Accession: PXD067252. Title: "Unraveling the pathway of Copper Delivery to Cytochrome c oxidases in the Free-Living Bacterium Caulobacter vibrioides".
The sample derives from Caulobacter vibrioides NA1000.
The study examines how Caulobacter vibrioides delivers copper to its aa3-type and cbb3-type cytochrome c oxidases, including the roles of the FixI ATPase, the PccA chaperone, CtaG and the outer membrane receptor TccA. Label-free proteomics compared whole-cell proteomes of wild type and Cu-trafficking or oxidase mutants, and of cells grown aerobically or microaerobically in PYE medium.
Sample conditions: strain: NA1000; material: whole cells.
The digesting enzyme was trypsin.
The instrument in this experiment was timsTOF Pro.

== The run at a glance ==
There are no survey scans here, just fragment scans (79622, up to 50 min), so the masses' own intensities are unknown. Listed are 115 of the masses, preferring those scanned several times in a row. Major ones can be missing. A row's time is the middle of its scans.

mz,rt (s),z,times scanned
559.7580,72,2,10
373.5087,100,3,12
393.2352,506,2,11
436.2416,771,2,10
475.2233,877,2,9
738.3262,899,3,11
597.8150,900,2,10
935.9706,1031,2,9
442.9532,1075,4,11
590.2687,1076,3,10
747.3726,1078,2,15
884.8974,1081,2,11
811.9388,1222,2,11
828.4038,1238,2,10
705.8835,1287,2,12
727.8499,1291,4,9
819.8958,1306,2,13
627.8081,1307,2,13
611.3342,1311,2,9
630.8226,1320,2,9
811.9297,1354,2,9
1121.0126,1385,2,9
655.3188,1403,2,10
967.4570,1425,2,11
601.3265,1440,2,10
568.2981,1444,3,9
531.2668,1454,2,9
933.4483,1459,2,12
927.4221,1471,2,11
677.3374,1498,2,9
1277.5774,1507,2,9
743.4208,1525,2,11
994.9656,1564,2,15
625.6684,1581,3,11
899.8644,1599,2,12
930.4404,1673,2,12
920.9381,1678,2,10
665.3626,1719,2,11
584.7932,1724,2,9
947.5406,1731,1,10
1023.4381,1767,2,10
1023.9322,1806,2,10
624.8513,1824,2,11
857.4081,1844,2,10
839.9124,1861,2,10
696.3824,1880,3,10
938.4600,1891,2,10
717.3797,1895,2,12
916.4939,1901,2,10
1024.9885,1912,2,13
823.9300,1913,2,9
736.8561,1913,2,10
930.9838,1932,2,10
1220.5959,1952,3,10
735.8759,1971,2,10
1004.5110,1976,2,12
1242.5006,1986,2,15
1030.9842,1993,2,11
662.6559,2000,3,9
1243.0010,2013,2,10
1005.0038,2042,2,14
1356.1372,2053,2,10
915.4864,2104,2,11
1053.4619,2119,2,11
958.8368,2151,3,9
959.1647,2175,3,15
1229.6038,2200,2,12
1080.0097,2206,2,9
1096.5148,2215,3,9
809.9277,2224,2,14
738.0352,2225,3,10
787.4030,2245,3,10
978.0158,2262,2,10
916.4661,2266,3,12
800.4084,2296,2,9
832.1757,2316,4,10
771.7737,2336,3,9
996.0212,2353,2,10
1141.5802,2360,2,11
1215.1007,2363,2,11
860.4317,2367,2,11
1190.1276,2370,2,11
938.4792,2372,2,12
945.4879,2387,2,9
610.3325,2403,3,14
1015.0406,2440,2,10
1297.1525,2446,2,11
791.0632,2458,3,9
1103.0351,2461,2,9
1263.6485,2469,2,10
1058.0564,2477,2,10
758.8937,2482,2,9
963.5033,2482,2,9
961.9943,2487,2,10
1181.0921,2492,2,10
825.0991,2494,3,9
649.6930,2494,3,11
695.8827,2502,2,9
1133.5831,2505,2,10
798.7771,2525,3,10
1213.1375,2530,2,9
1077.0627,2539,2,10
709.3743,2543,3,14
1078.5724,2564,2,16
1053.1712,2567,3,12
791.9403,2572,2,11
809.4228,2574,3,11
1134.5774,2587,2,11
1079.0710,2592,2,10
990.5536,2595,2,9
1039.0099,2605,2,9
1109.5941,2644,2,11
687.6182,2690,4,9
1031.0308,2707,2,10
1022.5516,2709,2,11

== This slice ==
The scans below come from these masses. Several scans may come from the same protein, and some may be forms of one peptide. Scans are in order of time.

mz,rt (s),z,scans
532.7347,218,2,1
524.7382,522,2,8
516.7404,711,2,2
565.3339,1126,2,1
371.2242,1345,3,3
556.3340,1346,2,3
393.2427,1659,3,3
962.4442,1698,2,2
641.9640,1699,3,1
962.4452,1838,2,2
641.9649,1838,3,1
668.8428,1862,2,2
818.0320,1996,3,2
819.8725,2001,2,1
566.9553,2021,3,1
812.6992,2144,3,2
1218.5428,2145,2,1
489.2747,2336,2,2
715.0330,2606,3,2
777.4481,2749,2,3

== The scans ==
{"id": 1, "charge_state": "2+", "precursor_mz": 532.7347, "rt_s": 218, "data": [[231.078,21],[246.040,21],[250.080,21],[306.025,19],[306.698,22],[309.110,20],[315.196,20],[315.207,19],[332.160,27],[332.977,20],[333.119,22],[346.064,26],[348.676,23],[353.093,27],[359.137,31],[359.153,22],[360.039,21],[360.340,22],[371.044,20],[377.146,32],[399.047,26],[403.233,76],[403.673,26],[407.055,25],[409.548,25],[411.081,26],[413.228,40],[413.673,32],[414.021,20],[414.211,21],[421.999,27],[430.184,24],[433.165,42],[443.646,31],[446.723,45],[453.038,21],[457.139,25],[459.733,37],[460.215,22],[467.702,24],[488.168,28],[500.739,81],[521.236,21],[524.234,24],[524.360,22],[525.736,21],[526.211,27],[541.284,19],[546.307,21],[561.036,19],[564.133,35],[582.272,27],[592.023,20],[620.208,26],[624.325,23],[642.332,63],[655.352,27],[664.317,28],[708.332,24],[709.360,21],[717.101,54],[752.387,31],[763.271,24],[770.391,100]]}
Marked peaks:
y3 413.228
y5 541.284
y6 642.332
y7 770.391
y6-H2O 624.325
y7-H2O 752.387
b2-CH4SO 231.078
b3-CH4SO 359.137
Proposed sequence: M[Oxidation]M[Oxidation]QTGATHR (0.90)

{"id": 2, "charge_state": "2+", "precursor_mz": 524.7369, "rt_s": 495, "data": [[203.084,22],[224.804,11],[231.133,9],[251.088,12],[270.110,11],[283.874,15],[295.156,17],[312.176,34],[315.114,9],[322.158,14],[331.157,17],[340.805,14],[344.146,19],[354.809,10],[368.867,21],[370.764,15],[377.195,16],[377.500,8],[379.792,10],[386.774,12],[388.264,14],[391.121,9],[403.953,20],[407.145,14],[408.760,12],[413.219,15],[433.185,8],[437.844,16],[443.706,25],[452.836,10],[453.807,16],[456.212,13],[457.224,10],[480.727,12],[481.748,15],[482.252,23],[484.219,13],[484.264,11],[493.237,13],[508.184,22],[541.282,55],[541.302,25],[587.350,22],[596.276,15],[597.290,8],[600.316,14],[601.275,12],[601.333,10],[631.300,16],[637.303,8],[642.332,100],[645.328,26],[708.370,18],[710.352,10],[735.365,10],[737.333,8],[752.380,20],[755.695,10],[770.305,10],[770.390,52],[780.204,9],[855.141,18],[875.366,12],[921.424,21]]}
Against scan 1, the neutral mass is about 16.00 Da lighter. Recurring here: scan 1's y3, y5, y6 and y7.
Marked peaks:
y2 312.176
y3 413.219
y4 484.264
y5 541.282
y6 642.332
y7 770.390
b3 407.145
b4 508.184
y2-NH3 295.156
y7-H2O 752.380
a2 251.088
Proposed sequence: M[Oxidation]MQTGATHR (0.55) / MM[Oxidation]QTGATHR (0.40)

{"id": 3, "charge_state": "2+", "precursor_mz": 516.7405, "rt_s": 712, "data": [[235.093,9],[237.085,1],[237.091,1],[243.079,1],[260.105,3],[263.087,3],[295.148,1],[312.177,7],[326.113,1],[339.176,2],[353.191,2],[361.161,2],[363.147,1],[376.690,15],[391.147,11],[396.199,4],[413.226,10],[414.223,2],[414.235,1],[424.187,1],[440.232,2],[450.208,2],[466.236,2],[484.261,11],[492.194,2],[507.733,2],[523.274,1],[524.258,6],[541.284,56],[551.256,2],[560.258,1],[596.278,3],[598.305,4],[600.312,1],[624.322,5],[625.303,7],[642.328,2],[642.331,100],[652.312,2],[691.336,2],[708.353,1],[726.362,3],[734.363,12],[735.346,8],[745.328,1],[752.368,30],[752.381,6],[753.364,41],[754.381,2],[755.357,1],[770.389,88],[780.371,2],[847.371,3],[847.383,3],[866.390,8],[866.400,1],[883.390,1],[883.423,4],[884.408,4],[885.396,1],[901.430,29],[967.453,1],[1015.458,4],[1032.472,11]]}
Compared with scan 1, the neutral mass is about 31.99 Da lighter. Recurring here: that scan's y3, y5, y6 and y7.
Marked peaks:
y2 312.177
y3 413.226
y4 484.261
y5 541.284
y6 642.331
y7 770.389
y8 901.430
b2 263.087
b3 391.147
b4 492.194
y2-NH3 295.148
y3-NH3 396.199
y5-H2O 523.274
y5-NH3 524.258
y6-H2O 624.322
y6-NH3 625.303
y7-H2O 752.381
y7-NH3 753.364
y7-H2O^2+ 376.690
y8-H2O 883.423
y8-NH3 884.408
a2 235.093
a3 363.147
p-H2O^2+ 507.733
p 1032.472
int MQ 260.105
Proposed sequence: MMQTGATHR (0.99)

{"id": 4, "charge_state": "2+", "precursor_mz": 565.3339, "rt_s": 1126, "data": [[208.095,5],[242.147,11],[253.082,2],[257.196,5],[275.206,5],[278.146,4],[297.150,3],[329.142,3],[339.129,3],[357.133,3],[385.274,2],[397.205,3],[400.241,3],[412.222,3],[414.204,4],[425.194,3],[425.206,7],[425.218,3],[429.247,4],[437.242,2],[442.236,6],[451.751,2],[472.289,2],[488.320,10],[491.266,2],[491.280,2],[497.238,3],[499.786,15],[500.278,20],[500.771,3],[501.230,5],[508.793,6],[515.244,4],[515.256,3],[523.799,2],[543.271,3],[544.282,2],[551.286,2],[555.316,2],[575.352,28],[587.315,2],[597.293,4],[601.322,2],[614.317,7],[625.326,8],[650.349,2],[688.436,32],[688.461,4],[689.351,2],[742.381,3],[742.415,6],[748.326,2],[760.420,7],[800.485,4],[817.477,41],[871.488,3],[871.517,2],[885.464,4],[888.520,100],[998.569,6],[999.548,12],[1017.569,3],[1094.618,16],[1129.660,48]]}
Marked peaks:
y2 275.206
y4 488.320
y5 575.352
y6 688.436
y7 817.477
y8 888.520
y9^2+ 508.793
b2 242.147
b4 442.236
b5 555.316
y2-H2O 257.196
y7-H2O^2+ 400.241
y8-NH3 871.488
y9-H2O 998.569
y9-NH3 999.548
y9-H2O^2+ 499.786
y9-NH3^2+ 500.278
b4-NH3 425.206
b6-NH3 625.326
p 1129.660
int SNVK 429.247
Proposed sequence: LQAEISNVKK (0.99)

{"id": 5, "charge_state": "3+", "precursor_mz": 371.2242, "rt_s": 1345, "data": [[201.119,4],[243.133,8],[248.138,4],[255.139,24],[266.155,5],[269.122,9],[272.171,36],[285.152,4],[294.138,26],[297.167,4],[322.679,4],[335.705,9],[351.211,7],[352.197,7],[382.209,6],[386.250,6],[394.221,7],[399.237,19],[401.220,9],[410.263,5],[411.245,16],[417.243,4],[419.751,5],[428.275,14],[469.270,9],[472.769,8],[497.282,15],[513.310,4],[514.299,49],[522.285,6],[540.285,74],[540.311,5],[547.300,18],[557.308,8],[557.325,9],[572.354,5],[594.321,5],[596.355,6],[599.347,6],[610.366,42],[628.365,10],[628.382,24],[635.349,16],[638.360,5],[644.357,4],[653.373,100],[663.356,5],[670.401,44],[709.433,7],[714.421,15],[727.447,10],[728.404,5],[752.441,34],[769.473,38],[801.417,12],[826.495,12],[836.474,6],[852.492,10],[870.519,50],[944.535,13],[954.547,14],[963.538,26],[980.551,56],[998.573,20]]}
Marked peaks:
y2 272.171
y3 428.275
y4 557.308
y5 670.401
y5^2+ 335.705
y6 769.473
y7 870.519
y8 998.573
b8^2+ 469.270
y3-H2O 410.263
y3-NH3 411.245
y4-NH3 540.285
y5-NH3 653.373
y6-NH3 752.441
y7-H2O 852.492
y8-H2O 980.551
int LE 243.133
int LER 399.237
Proposed sequence: LQTVLERPR (0.99)

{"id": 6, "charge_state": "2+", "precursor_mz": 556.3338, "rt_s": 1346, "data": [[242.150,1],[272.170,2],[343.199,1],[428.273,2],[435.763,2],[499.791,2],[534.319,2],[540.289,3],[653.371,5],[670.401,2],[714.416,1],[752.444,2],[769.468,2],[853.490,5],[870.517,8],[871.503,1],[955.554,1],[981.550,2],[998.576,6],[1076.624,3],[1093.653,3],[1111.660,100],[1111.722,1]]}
The same neutral mass as scan 5, at another charge and at about the same time. Recurring here: scan 5's y2, y3, y5, y6, y7 and y8.
Marked peaks:
y2 272.170
y3 428.273
y5 670.401
y6 769.468
y7 870.517
y7^2+ 435.763
y8 998.576
y8^2+ 499.791
b2 242.150
b3 343.199
y4-NH3 540.289
y5-NH3 653.371
y6-NH3 752.444
y7-NH3 853.490
y8-NH3 981.550
p 1111.660
Proposed sequence: LQTVLERPR (0.99)

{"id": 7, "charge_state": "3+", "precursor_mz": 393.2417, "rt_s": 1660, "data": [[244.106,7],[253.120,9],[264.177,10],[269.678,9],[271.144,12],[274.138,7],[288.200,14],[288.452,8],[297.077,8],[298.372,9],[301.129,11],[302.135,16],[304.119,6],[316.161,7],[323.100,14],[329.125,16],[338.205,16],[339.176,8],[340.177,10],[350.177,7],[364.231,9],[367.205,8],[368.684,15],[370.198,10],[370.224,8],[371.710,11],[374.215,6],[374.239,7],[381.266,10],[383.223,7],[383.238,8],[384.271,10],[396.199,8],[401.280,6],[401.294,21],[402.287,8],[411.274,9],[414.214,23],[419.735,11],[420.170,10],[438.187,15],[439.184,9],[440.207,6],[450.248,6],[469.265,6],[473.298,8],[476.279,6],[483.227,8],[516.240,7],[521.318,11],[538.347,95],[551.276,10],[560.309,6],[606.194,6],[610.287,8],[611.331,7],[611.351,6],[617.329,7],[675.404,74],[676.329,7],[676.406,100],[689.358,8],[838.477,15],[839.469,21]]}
Marked peaks:
y2 288.200
y3 401.294
y4 538.347
y4^2+ 269.678
y5 675.404
y5^2+ 338.205
y6 838.477
y6^2+ 419.735
y7^2+ 476.279
y4-NH3 521.318
int HLI 364.231
int IYH 414.214
int YHH 438.187
int IYHH 551.276
Proposed sequence: IIIYHHLIR (0.90)

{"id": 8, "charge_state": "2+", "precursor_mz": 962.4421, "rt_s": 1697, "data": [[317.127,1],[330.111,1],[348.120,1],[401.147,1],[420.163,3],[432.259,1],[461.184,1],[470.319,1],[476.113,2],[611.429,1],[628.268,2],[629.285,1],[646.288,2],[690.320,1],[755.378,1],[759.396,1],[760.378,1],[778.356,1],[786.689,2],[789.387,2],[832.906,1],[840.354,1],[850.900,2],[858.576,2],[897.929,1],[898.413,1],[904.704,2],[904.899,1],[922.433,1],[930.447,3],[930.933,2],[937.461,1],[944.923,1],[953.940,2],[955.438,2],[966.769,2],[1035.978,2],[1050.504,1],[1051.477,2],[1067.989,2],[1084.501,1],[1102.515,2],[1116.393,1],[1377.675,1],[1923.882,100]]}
Marked peaks:
y3 432.259
y8 1050.504
y11 1377.675
y15^2+ 897.929
b3 348.120
b6 646.288
b3-H2O 330.111
b4-H2O 401.147
b6-H2O 628.268
p-CH4SO^2+ 930.447
p-NH3^2+ 953.940
p 1923.882
Proposed sequence: EMSAQVLDNM[Oxidation]DIEKER (0.90)

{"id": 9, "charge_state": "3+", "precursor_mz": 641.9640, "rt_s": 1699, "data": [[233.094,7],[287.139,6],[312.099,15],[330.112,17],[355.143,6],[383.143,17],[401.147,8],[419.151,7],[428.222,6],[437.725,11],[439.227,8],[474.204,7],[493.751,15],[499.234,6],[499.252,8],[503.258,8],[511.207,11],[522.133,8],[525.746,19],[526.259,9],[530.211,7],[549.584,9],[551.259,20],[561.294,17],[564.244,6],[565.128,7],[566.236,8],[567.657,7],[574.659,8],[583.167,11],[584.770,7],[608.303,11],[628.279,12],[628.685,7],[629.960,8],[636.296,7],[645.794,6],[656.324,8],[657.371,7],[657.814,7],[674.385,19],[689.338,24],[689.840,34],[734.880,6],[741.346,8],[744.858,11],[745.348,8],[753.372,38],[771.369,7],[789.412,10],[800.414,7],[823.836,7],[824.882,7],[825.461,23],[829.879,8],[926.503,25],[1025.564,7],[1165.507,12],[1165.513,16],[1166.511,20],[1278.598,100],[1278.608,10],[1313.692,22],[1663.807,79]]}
Marked peaks:
y4 561.294
y5 674.385
y6 789.412
y8^2+ 525.746
y9 1165.513
y10 1278.598
y11^2+ 689.338
y12^2+ 753.372
y13^3+ 526.259
y14 1663.807
y2-NH3 287.139
y8-CH4SO^2+ 493.751
y12-NH3^2+ 744.858
b3-H2O 330.112
b4-H2O 401.147
b6-H2O 628.279
b7-H2O 741.346
a2 233.094
p-NH3^3+ 636.296
y11^2+ 13C 689.840
y9 13C 1166.511
Proposed sequence: EMSAQVLDNM[Oxidation]DIEKER (0.99)

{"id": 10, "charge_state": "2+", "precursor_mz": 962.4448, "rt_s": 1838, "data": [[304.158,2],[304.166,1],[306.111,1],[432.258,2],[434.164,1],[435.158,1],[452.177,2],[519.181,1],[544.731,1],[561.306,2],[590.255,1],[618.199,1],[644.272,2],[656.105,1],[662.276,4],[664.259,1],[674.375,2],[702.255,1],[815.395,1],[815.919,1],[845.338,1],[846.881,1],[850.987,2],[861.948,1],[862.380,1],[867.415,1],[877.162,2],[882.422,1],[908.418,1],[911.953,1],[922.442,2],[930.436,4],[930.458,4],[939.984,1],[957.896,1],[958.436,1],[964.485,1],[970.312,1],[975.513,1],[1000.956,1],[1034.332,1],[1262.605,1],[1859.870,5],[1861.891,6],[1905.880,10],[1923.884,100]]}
Marked peaks:
y2 304.158
y3 432.258
y4 561.306
y5 674.375
y10 1262.605
b4 435.158
b6 662.276
y14-H2O^2+ 815.395
b6-H2O 644.272
p 1923.884
Proposed sequence: EM[Oxidation]SAQVLDNMDIEKER (0.90)

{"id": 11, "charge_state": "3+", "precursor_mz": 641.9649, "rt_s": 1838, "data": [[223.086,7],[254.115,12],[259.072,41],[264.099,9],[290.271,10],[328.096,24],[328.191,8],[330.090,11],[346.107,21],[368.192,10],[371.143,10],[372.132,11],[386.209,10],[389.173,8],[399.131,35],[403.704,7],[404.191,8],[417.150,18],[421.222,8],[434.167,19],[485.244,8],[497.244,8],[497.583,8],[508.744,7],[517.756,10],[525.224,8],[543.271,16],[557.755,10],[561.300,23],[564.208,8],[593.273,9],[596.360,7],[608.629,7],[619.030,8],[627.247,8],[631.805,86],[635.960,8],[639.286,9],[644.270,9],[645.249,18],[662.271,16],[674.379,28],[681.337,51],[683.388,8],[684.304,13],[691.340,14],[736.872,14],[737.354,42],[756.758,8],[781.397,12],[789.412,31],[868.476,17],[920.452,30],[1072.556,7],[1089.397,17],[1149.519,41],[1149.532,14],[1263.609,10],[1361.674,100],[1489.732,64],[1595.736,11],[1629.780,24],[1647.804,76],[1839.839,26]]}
Same precursor as scan 9, but 2 min later. A modification may sit on another residue here, which would move the fragments between the two sites. The peaks in common include that scan's y4, y5 and y6.
Marked peaks:
y4 561.300
y5 674.379
y6 789.412
y7 920.452
y8^2+ 517.756
y9 1149.519
y10^2+ 631.805
y11 1361.674
y11^2+ 681.337
y12 1489.732
y14 1647.804
y6-H2O^2+ 386.209
y8-H2O^2+ 508.744
y14-H2O 1629.780
b2-H2O 259.072
b3-H2O 346.107
b6-H2O 644.270
b6-NH3 645.249
p-H2O^3+ 635.960
Proposed sequence: EM[Oxidation]SAQVLDNMDIEKER (0.99)

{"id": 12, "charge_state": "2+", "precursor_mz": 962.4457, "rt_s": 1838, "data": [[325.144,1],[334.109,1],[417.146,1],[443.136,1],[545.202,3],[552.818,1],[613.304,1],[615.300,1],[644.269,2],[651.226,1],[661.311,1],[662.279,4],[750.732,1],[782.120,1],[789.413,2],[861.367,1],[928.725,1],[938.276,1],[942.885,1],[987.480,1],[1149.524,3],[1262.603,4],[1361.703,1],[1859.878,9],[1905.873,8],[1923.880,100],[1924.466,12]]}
Marked peaks:
y6 789.413
y9 1149.524
y10 1262.603
b6 662.279
b4-H2O 417.146
b5-H2O 545.202
b6-H2O 644.269
p 1923.880
Proposed sequence: EM[Oxidation]SAQVLDNMDIEKER (0.60)

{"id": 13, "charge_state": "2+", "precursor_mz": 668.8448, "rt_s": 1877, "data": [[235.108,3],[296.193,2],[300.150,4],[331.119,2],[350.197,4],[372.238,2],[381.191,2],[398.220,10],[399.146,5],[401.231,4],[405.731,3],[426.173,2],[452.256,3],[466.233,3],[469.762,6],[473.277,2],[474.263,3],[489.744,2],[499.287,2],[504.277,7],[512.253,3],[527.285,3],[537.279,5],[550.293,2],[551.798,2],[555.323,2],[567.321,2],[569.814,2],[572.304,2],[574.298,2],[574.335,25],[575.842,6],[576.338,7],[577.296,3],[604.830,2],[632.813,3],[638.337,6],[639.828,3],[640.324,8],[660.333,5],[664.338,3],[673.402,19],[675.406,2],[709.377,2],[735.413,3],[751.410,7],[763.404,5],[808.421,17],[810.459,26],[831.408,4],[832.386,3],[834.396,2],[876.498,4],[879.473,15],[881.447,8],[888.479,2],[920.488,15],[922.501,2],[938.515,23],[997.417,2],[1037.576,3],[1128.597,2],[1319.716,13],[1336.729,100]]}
Marked peaks:
y4 466.233
y5 537.279
y6 638.337
y7 751.410
y8 808.421
y9 879.473
y10^2+ 504.277
y11-H2O^2+ 551.798
p-NH3^2+ 660.333
Proposed sequence: ESLQAGLTAYGAR (0.90)
Probably mixed in: ADLVQHVLTNAR, charge 2, m/z 668.87; its peaks: b5 527.285, y5 574.335, b6 664.338, y6 673.402, y7 810.459, b8 876.498, y8 938.515

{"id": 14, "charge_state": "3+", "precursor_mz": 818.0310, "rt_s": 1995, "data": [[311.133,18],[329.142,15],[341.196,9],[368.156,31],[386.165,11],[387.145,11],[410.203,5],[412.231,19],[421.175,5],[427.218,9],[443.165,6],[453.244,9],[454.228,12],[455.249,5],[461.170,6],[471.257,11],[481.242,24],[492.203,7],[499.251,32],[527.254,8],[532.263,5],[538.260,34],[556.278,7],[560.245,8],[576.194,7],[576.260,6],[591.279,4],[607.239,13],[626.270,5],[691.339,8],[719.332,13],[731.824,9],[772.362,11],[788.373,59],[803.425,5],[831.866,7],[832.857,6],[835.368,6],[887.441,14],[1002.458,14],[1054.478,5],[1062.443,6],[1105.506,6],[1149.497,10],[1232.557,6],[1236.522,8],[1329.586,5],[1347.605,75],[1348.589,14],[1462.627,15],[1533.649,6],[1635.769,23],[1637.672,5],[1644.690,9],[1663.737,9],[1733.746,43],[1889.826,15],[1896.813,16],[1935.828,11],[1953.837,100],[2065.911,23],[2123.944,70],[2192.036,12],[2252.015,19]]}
Marked peaks:
y3 341.196
y4 412.231
y5 527.254
y8 788.373
y9 887.441
y10 1002.458
y11 1149.497
y13 1347.605
y14 1462.627
y14^2+ 731.824
y15 1533.649
y16^2+ 831.866
y17 1733.746
y18 1896.813
y19 1953.837
y21 2123.944
y22 2252.015
b3 329.142
b4 386.165
b5 499.251
b6 556.278
b7 719.332
y12-H2O 1232.557
y13-H2O 1329.586
y16-H2O 1644.690
y19-CH4SO 1889.826
y19-H2O 1935.828
b3-H2O 311.133
b4-H2O 368.156
b5-H2O 481.242
b6-H2O 538.260
b8-H2O 772.362
a5 471.257
a7 691.339
int GYAE 421.175
int DPTM[Oxidation] 461.170
Proposed sequence: EAQGLGYAEADPTM[Oxidation]DVGGFDAGHK (0.99)

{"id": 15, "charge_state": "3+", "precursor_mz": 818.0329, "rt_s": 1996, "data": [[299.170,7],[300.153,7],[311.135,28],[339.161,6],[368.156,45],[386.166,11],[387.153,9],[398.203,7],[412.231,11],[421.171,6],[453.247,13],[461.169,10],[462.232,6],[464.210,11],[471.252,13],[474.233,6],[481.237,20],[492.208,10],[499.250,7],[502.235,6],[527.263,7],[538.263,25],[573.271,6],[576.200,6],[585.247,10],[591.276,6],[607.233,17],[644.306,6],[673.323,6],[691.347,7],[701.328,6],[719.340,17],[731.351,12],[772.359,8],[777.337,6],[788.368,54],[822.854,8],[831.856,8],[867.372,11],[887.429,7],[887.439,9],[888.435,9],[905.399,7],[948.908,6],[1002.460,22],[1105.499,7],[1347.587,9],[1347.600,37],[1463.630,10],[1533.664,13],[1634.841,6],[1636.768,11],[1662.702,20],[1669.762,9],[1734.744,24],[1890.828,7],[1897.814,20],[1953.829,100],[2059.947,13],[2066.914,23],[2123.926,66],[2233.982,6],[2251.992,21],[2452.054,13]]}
Same precursor as scan 14 and at about the same time. The peaks in common include scan 14's y9, y10, y13, y15, y16^2+, y19, y21 and y22.
Marked peaks:
y4 412.231
y5 527.263
y7 731.351
y8 788.368
y9 887.439
y10 1002.460
y13 1347.600
y15 1533.664
y16 1662.702
y16^2+ 831.856
y17^2+ 867.372
y18^2+ 948.908
y19 1953.829
y20 2066.914
y21 2123.926
y22 2251.992
b4 386.166
b5 499.250
b7 719.340
y16-H2O^2+ 822.854
y21-CH4SO 2059.947
y22-H2O 2233.982
b3-H2O 311.135
b4-H2O 368.156
b5-H2O 481.237
b6-H2O 538.263
b7-H2O 701.328
b8-H2O 772.359
int QGL 299.170
int AEAD 387.153
int GYAE 421.171
int DPTM[Oxidation] 461.169
y9 13C 888.435
Proposed sequence: EAQGLGYAEADPTM[Oxidation]DVGGFDAGHK (0.99)

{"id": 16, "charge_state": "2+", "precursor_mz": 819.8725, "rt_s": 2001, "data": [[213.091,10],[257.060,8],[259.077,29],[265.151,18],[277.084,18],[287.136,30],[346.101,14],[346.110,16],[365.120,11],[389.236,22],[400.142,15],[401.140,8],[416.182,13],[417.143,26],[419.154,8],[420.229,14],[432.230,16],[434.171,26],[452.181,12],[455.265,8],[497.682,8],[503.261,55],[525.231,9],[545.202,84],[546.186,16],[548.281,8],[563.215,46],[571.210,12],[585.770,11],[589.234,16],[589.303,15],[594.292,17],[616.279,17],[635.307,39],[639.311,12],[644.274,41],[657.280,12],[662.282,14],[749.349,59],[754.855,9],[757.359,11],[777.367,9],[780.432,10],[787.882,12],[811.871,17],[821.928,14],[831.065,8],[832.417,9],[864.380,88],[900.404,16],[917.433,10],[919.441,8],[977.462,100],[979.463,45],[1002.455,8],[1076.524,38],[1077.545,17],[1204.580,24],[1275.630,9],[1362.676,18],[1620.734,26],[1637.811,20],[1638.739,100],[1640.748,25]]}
Against scan 11, this peptide measures about 285.14 Da lighter. Moved by the same mass: that scan's y5 to 389.236 (y3 here), y7 to 635.307 (y5 here), y9 to 864.380 (y7 here), y11 to 1076.524 (y9 here), y12 to 1204.580 (y10 here).
Marked peaks:
y3 389.236
y5 635.307
y6 749.349
y7 864.380
y8 977.462
y9 1076.524
y10 1204.580
y11 1275.630
y12 1362.676
b2 277.084
b5 563.215
b6 662.282
y10-NH3^2+ 594.292
b2-H2O 259.077
b3-H2O 346.110
b4-H2O 417.143
b5-H2O 545.202
b5-NH3 546.186
b6-H2O 644.274
b7-H2O 757.359
p 1638.739
int SAQ 287.136
int M[Oxidation]SAQ 434.171
Proposed sequence: EM[Oxidation]SAQVLDNMDIEK (0.99)

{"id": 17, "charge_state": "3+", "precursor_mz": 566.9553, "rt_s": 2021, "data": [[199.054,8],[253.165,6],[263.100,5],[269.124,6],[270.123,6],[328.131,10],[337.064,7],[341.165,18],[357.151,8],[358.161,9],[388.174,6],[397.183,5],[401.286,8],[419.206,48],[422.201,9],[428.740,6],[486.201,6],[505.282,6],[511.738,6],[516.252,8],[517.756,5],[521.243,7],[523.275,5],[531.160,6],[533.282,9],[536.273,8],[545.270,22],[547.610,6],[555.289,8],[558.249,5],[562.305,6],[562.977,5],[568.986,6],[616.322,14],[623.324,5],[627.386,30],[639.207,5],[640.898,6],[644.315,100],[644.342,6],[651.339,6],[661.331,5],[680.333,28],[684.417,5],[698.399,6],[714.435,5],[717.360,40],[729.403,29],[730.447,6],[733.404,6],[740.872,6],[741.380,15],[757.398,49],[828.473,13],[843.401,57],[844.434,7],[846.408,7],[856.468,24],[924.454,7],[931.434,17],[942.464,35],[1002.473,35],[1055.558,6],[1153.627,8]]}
Marked peaks:
y5 680.333
y6 843.401
y6^2+ 422.201
y7 942.464
y8 1055.558
b3 419.206
b4 516.252
b5 644.315
b6 757.398
b7 856.468
b7^2+ 428.740
y7-H2O 924.454
a5 616.322
a6 729.403
a7 828.473
Proposed sequence: RFDPQIVYFDKDR (0.99)

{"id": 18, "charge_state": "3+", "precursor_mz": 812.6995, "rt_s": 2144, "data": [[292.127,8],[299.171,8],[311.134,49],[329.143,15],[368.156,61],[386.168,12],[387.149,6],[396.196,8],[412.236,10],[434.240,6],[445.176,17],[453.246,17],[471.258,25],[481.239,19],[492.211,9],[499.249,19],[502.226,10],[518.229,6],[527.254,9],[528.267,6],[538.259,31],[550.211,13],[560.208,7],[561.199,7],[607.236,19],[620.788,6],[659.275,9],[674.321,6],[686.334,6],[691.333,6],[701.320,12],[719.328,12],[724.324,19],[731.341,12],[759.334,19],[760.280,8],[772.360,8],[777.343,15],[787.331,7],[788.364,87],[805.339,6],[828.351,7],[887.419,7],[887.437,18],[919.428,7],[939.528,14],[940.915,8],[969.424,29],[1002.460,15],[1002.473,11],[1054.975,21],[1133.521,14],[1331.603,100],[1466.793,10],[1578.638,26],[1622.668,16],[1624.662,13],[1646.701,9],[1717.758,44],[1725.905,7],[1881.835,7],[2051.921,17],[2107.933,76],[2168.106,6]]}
Against scan 14, the neutral mass is about 15.99 Da lighter. The peaks in common include scan 14's b4, b5, b7, y4, y5, y8, y9 and y10. Shifted by that mass: that scan's y11 to 1133.521, y13 to 1331.603, y17 to 1717.758, y21 to 2107.933.
Marked peaks:
y4 412.236
y5 527.254
y6 674.321
y7 731.341
y8 788.364
y9 887.437
y10 1002.460
y11 1133.521
y13 1331.603
y15^2+ 759.334
y16 1646.701
y17 1717.758
y18^2+ 940.915
y19^2+ 969.424
y21 2107.933
b3 329.143
b4 386.168
b5 499.249
b7 719.328
b9 919.428
b3-H2O 311.134
b4-H2O 368.156
b5-H2O 481.239
b6-H2O 538.259
b7-H2O 701.320
b8-H2O 772.360
a5 471.258
int GYA 292.127
int QGL 299.171
int AEAD 387.149
int DPTM 445.176
Proposed sequence: EAQGLGYAEADPTMDVGGFDAGHK (0.99)

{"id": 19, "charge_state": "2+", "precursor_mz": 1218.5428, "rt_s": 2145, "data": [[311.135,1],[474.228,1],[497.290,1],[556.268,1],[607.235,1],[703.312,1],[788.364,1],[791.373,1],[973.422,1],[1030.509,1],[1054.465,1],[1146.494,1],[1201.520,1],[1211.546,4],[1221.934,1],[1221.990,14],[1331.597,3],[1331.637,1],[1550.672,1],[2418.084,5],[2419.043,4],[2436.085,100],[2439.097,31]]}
Against scan 14, the neutral mass is about 16.00 Da lighter. Shared peaks include scan 14's b6 and y8. Shifted by that mass: that scan's y13 to 1331.597.
Marked peaks:
y8 788.364
y13 1331.597
y21^2+ 1054.465
b6 556.268
b3-H2O 311.135
b10-NH3 973.422
p 2436.085
Proposed sequence: EAQGLGYAEADPTMDVGGFDAGHK (0.60)

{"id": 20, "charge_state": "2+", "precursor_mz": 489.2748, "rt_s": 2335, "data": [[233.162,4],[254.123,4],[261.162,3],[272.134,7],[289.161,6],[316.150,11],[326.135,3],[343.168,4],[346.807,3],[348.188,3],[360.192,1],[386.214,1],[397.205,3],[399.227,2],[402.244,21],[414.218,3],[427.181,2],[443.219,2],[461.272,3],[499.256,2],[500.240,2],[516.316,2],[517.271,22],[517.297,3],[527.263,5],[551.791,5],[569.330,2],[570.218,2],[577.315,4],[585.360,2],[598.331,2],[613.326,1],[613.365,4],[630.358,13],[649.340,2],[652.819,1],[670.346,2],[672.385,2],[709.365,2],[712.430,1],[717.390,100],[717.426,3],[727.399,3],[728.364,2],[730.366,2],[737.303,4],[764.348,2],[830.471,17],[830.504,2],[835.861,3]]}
Marked peaks:
y3 289.161
y4 402.244
y5 517.271
y6 630.358
y7 717.390
y8 830.471
b2 261.162
b3 348.188
b4 461.272
y3-NH3 272.134
y5-H2O 499.256
y5-NH3 500.240
y6-NH3 613.326
a2 233.162
int SLD 316.150
Proposed sequence: FLSLDLGGR (0.99)

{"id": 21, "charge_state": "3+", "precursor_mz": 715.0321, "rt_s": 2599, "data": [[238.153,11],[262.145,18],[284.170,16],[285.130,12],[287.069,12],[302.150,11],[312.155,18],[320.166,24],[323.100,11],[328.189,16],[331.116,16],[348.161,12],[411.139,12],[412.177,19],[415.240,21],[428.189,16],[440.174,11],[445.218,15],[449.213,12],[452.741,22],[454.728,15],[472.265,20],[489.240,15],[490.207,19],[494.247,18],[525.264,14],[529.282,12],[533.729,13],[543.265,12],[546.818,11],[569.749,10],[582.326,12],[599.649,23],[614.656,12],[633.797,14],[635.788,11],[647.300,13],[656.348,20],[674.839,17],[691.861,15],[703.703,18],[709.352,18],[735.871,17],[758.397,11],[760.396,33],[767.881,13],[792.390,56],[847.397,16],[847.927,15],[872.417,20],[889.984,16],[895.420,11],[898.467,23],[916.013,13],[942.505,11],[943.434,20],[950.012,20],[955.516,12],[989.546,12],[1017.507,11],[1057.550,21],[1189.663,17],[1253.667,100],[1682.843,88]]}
Marked peaks:
y6 758.397
y8 942.505
y9 1057.550
y9^2+ 529.282
y11 1253.667
y12^2+ 691.861
y14^2+ 792.390
y15 1682.843
y16^2+ 898.467
b3 348.161
y11-CH4SO 1189.663
y14-CH4SO^2+ 760.396
b6-H2O 656.348
b8-H2O 872.417
a3 320.166
p-NH3^3+ 709.352
int PVD 312.155
Proposed sequence: M[Oxidation]SILVNSEPVDALSM[Oxidation]LVHR (0.90)

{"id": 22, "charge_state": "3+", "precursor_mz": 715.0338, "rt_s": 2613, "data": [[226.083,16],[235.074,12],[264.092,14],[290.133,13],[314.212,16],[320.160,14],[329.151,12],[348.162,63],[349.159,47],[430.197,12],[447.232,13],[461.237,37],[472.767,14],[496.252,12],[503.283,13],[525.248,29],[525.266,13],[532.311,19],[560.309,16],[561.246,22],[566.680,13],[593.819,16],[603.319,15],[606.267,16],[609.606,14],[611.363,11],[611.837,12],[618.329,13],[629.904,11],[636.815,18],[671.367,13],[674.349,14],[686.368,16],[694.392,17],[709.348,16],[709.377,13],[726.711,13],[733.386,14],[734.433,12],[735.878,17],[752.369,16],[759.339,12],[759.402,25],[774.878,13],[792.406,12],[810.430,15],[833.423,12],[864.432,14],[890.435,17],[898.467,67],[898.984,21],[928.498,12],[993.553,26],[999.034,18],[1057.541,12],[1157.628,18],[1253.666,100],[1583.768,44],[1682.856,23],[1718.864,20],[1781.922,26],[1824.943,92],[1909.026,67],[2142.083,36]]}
The same precursor as scan 21 and at about the same time. Shared peaks include that scan's b3, y9, y11, y14^2+, y15 and y16^2+.
Marked peaks:
y5 671.367
y9 1057.541
y11 1253.666
y14 1583.768
y14^2+ 792.406
y15 1682.856
y16^2+ 898.467
y17 1909.026
b2 235.074
b3 348.162
b4 461.237
b5 560.309
b6 674.349
b8 890.435
y11-H2O^2+ 618.329
y15-NH3^2+ 833.423
a3 320.160
p-NH3^3+ 709.348
Proposed sequence: M[Oxidation]SILVNSEPVDALSM[Oxidation]LVHR (0.90)

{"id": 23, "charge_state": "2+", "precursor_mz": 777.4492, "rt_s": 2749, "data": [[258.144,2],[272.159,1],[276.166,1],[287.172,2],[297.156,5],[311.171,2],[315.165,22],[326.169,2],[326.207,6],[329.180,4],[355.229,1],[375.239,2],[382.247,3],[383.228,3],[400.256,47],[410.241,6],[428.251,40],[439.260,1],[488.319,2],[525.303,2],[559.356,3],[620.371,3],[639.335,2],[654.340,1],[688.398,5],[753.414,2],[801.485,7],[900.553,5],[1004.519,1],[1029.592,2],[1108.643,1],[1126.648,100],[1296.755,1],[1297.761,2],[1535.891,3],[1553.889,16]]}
Marked peaks:
y2 276.166
y3 375.239
y4 488.319
y5 559.356
y6 688.398
y7 801.485
y8 900.553
y9 1029.592
y10 1126.648
y11^2+ 620.371
y12 1296.755
b3 258.144
b4 315.165
b5 428.251
b6 525.303
b7 654.340
b8 753.414
y10-H2O 1108.643
b4-H2O 297.156
b5-H2O 410.241
a4 287.172
a5 400.256
p 1553.889
int PEV 326.169
int PEVLEA 639.335
Proposed sequence: TGVGIPEVLEAIVTR (0.99)

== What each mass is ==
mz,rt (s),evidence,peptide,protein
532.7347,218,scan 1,M[Oxidation]M[Oxidation]QTGATHR,lepA
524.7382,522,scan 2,M[Oxidation]MQTGATHR (site uncertain),lepA
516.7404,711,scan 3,MMQTGATHR,lepA
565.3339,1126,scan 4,LQAEISNVKK,-
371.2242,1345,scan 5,LQTVLERPR,Homoserine dehydrogenase (A0A0H3C7Y3)
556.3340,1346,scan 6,LQTVLERPR,Homoserine dehydrogenase (A0A0H3C7Y3)
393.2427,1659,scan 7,IIIYHHLIR,Type IV secretion system protein virB4 (A0A0H3CAP0)
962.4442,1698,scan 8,EMSAQVLDNM[Oxidation]DIEKER,lepA
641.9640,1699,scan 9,EMSAQVLDNM[Oxidation]DIEKER,lepA
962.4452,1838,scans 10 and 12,EM[Oxidation]SAQVLDNMDIEKER,lepA
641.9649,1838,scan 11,EM[Oxidation]SAQVLDNMDIEKER,lepA
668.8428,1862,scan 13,ESLQAGLTAYGAR,Type IV secretion system protein virB4 (A0A0H3CAP0)
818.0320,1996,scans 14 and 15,EAQGLGYAEADPTM[Oxidation]DVGGFDAGHK,Homoserine dehydrogenase (A0A0H3C7Y3)
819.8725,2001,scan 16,EM[Oxidation]SAQVLDNMDIEK,lepA
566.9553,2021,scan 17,RFDPQIVYFDKDR,Type IV secretion system protein virB4 (A0A0H3CAP0)
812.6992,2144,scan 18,EAQGLGYAEADPTMDVGGFDAGHK,Homoserine dehydrogenase (A0A0H3C7Y3)
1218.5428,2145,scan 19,EAQGLGYAEADPTMDVGGFDAGHK (uncertain),"Homoserine dehydrogenase (A0A0H3C7Y3), if the peptide is right"
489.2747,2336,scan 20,FLSLDLGGR,Type IV secretion system protein virB4 (A0A0H3CAP0)
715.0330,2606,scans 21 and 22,M[Oxidation]SILVNSEPVDALSM[Oxidation]LVHR,lepA
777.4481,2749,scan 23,TGVGIPEVLEAIVTR,lepA

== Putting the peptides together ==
- Scans 1, 2, 3, 8, 9, 10, 11, 16, 21, 22 and 23: 5 peptides of Elongation factor 4 (lepA, B8H2Z7). These scans cover residues 40-55, 170-184, 230-238 and 488-506 of its 602 residues. Scan 12 may belong here too.
- Scans 5, 6, 14, 15 and 18: 2 peptides of Homoserine dehydrogenase (CCNA_01447, A0A0H3C7Y3). These scans cover residues 183-206 and 414-422 of its 429 residues. Scan 19 may belong here too.
- Scans 7, 13, 17 and 20: 4 peptides of Type IV secretion system protein virB4 (CCNA_02501, A0A0H3CAP0). These scans cover residues 5-13, 81-89, 168-180 and 463-475 of its 794 residues.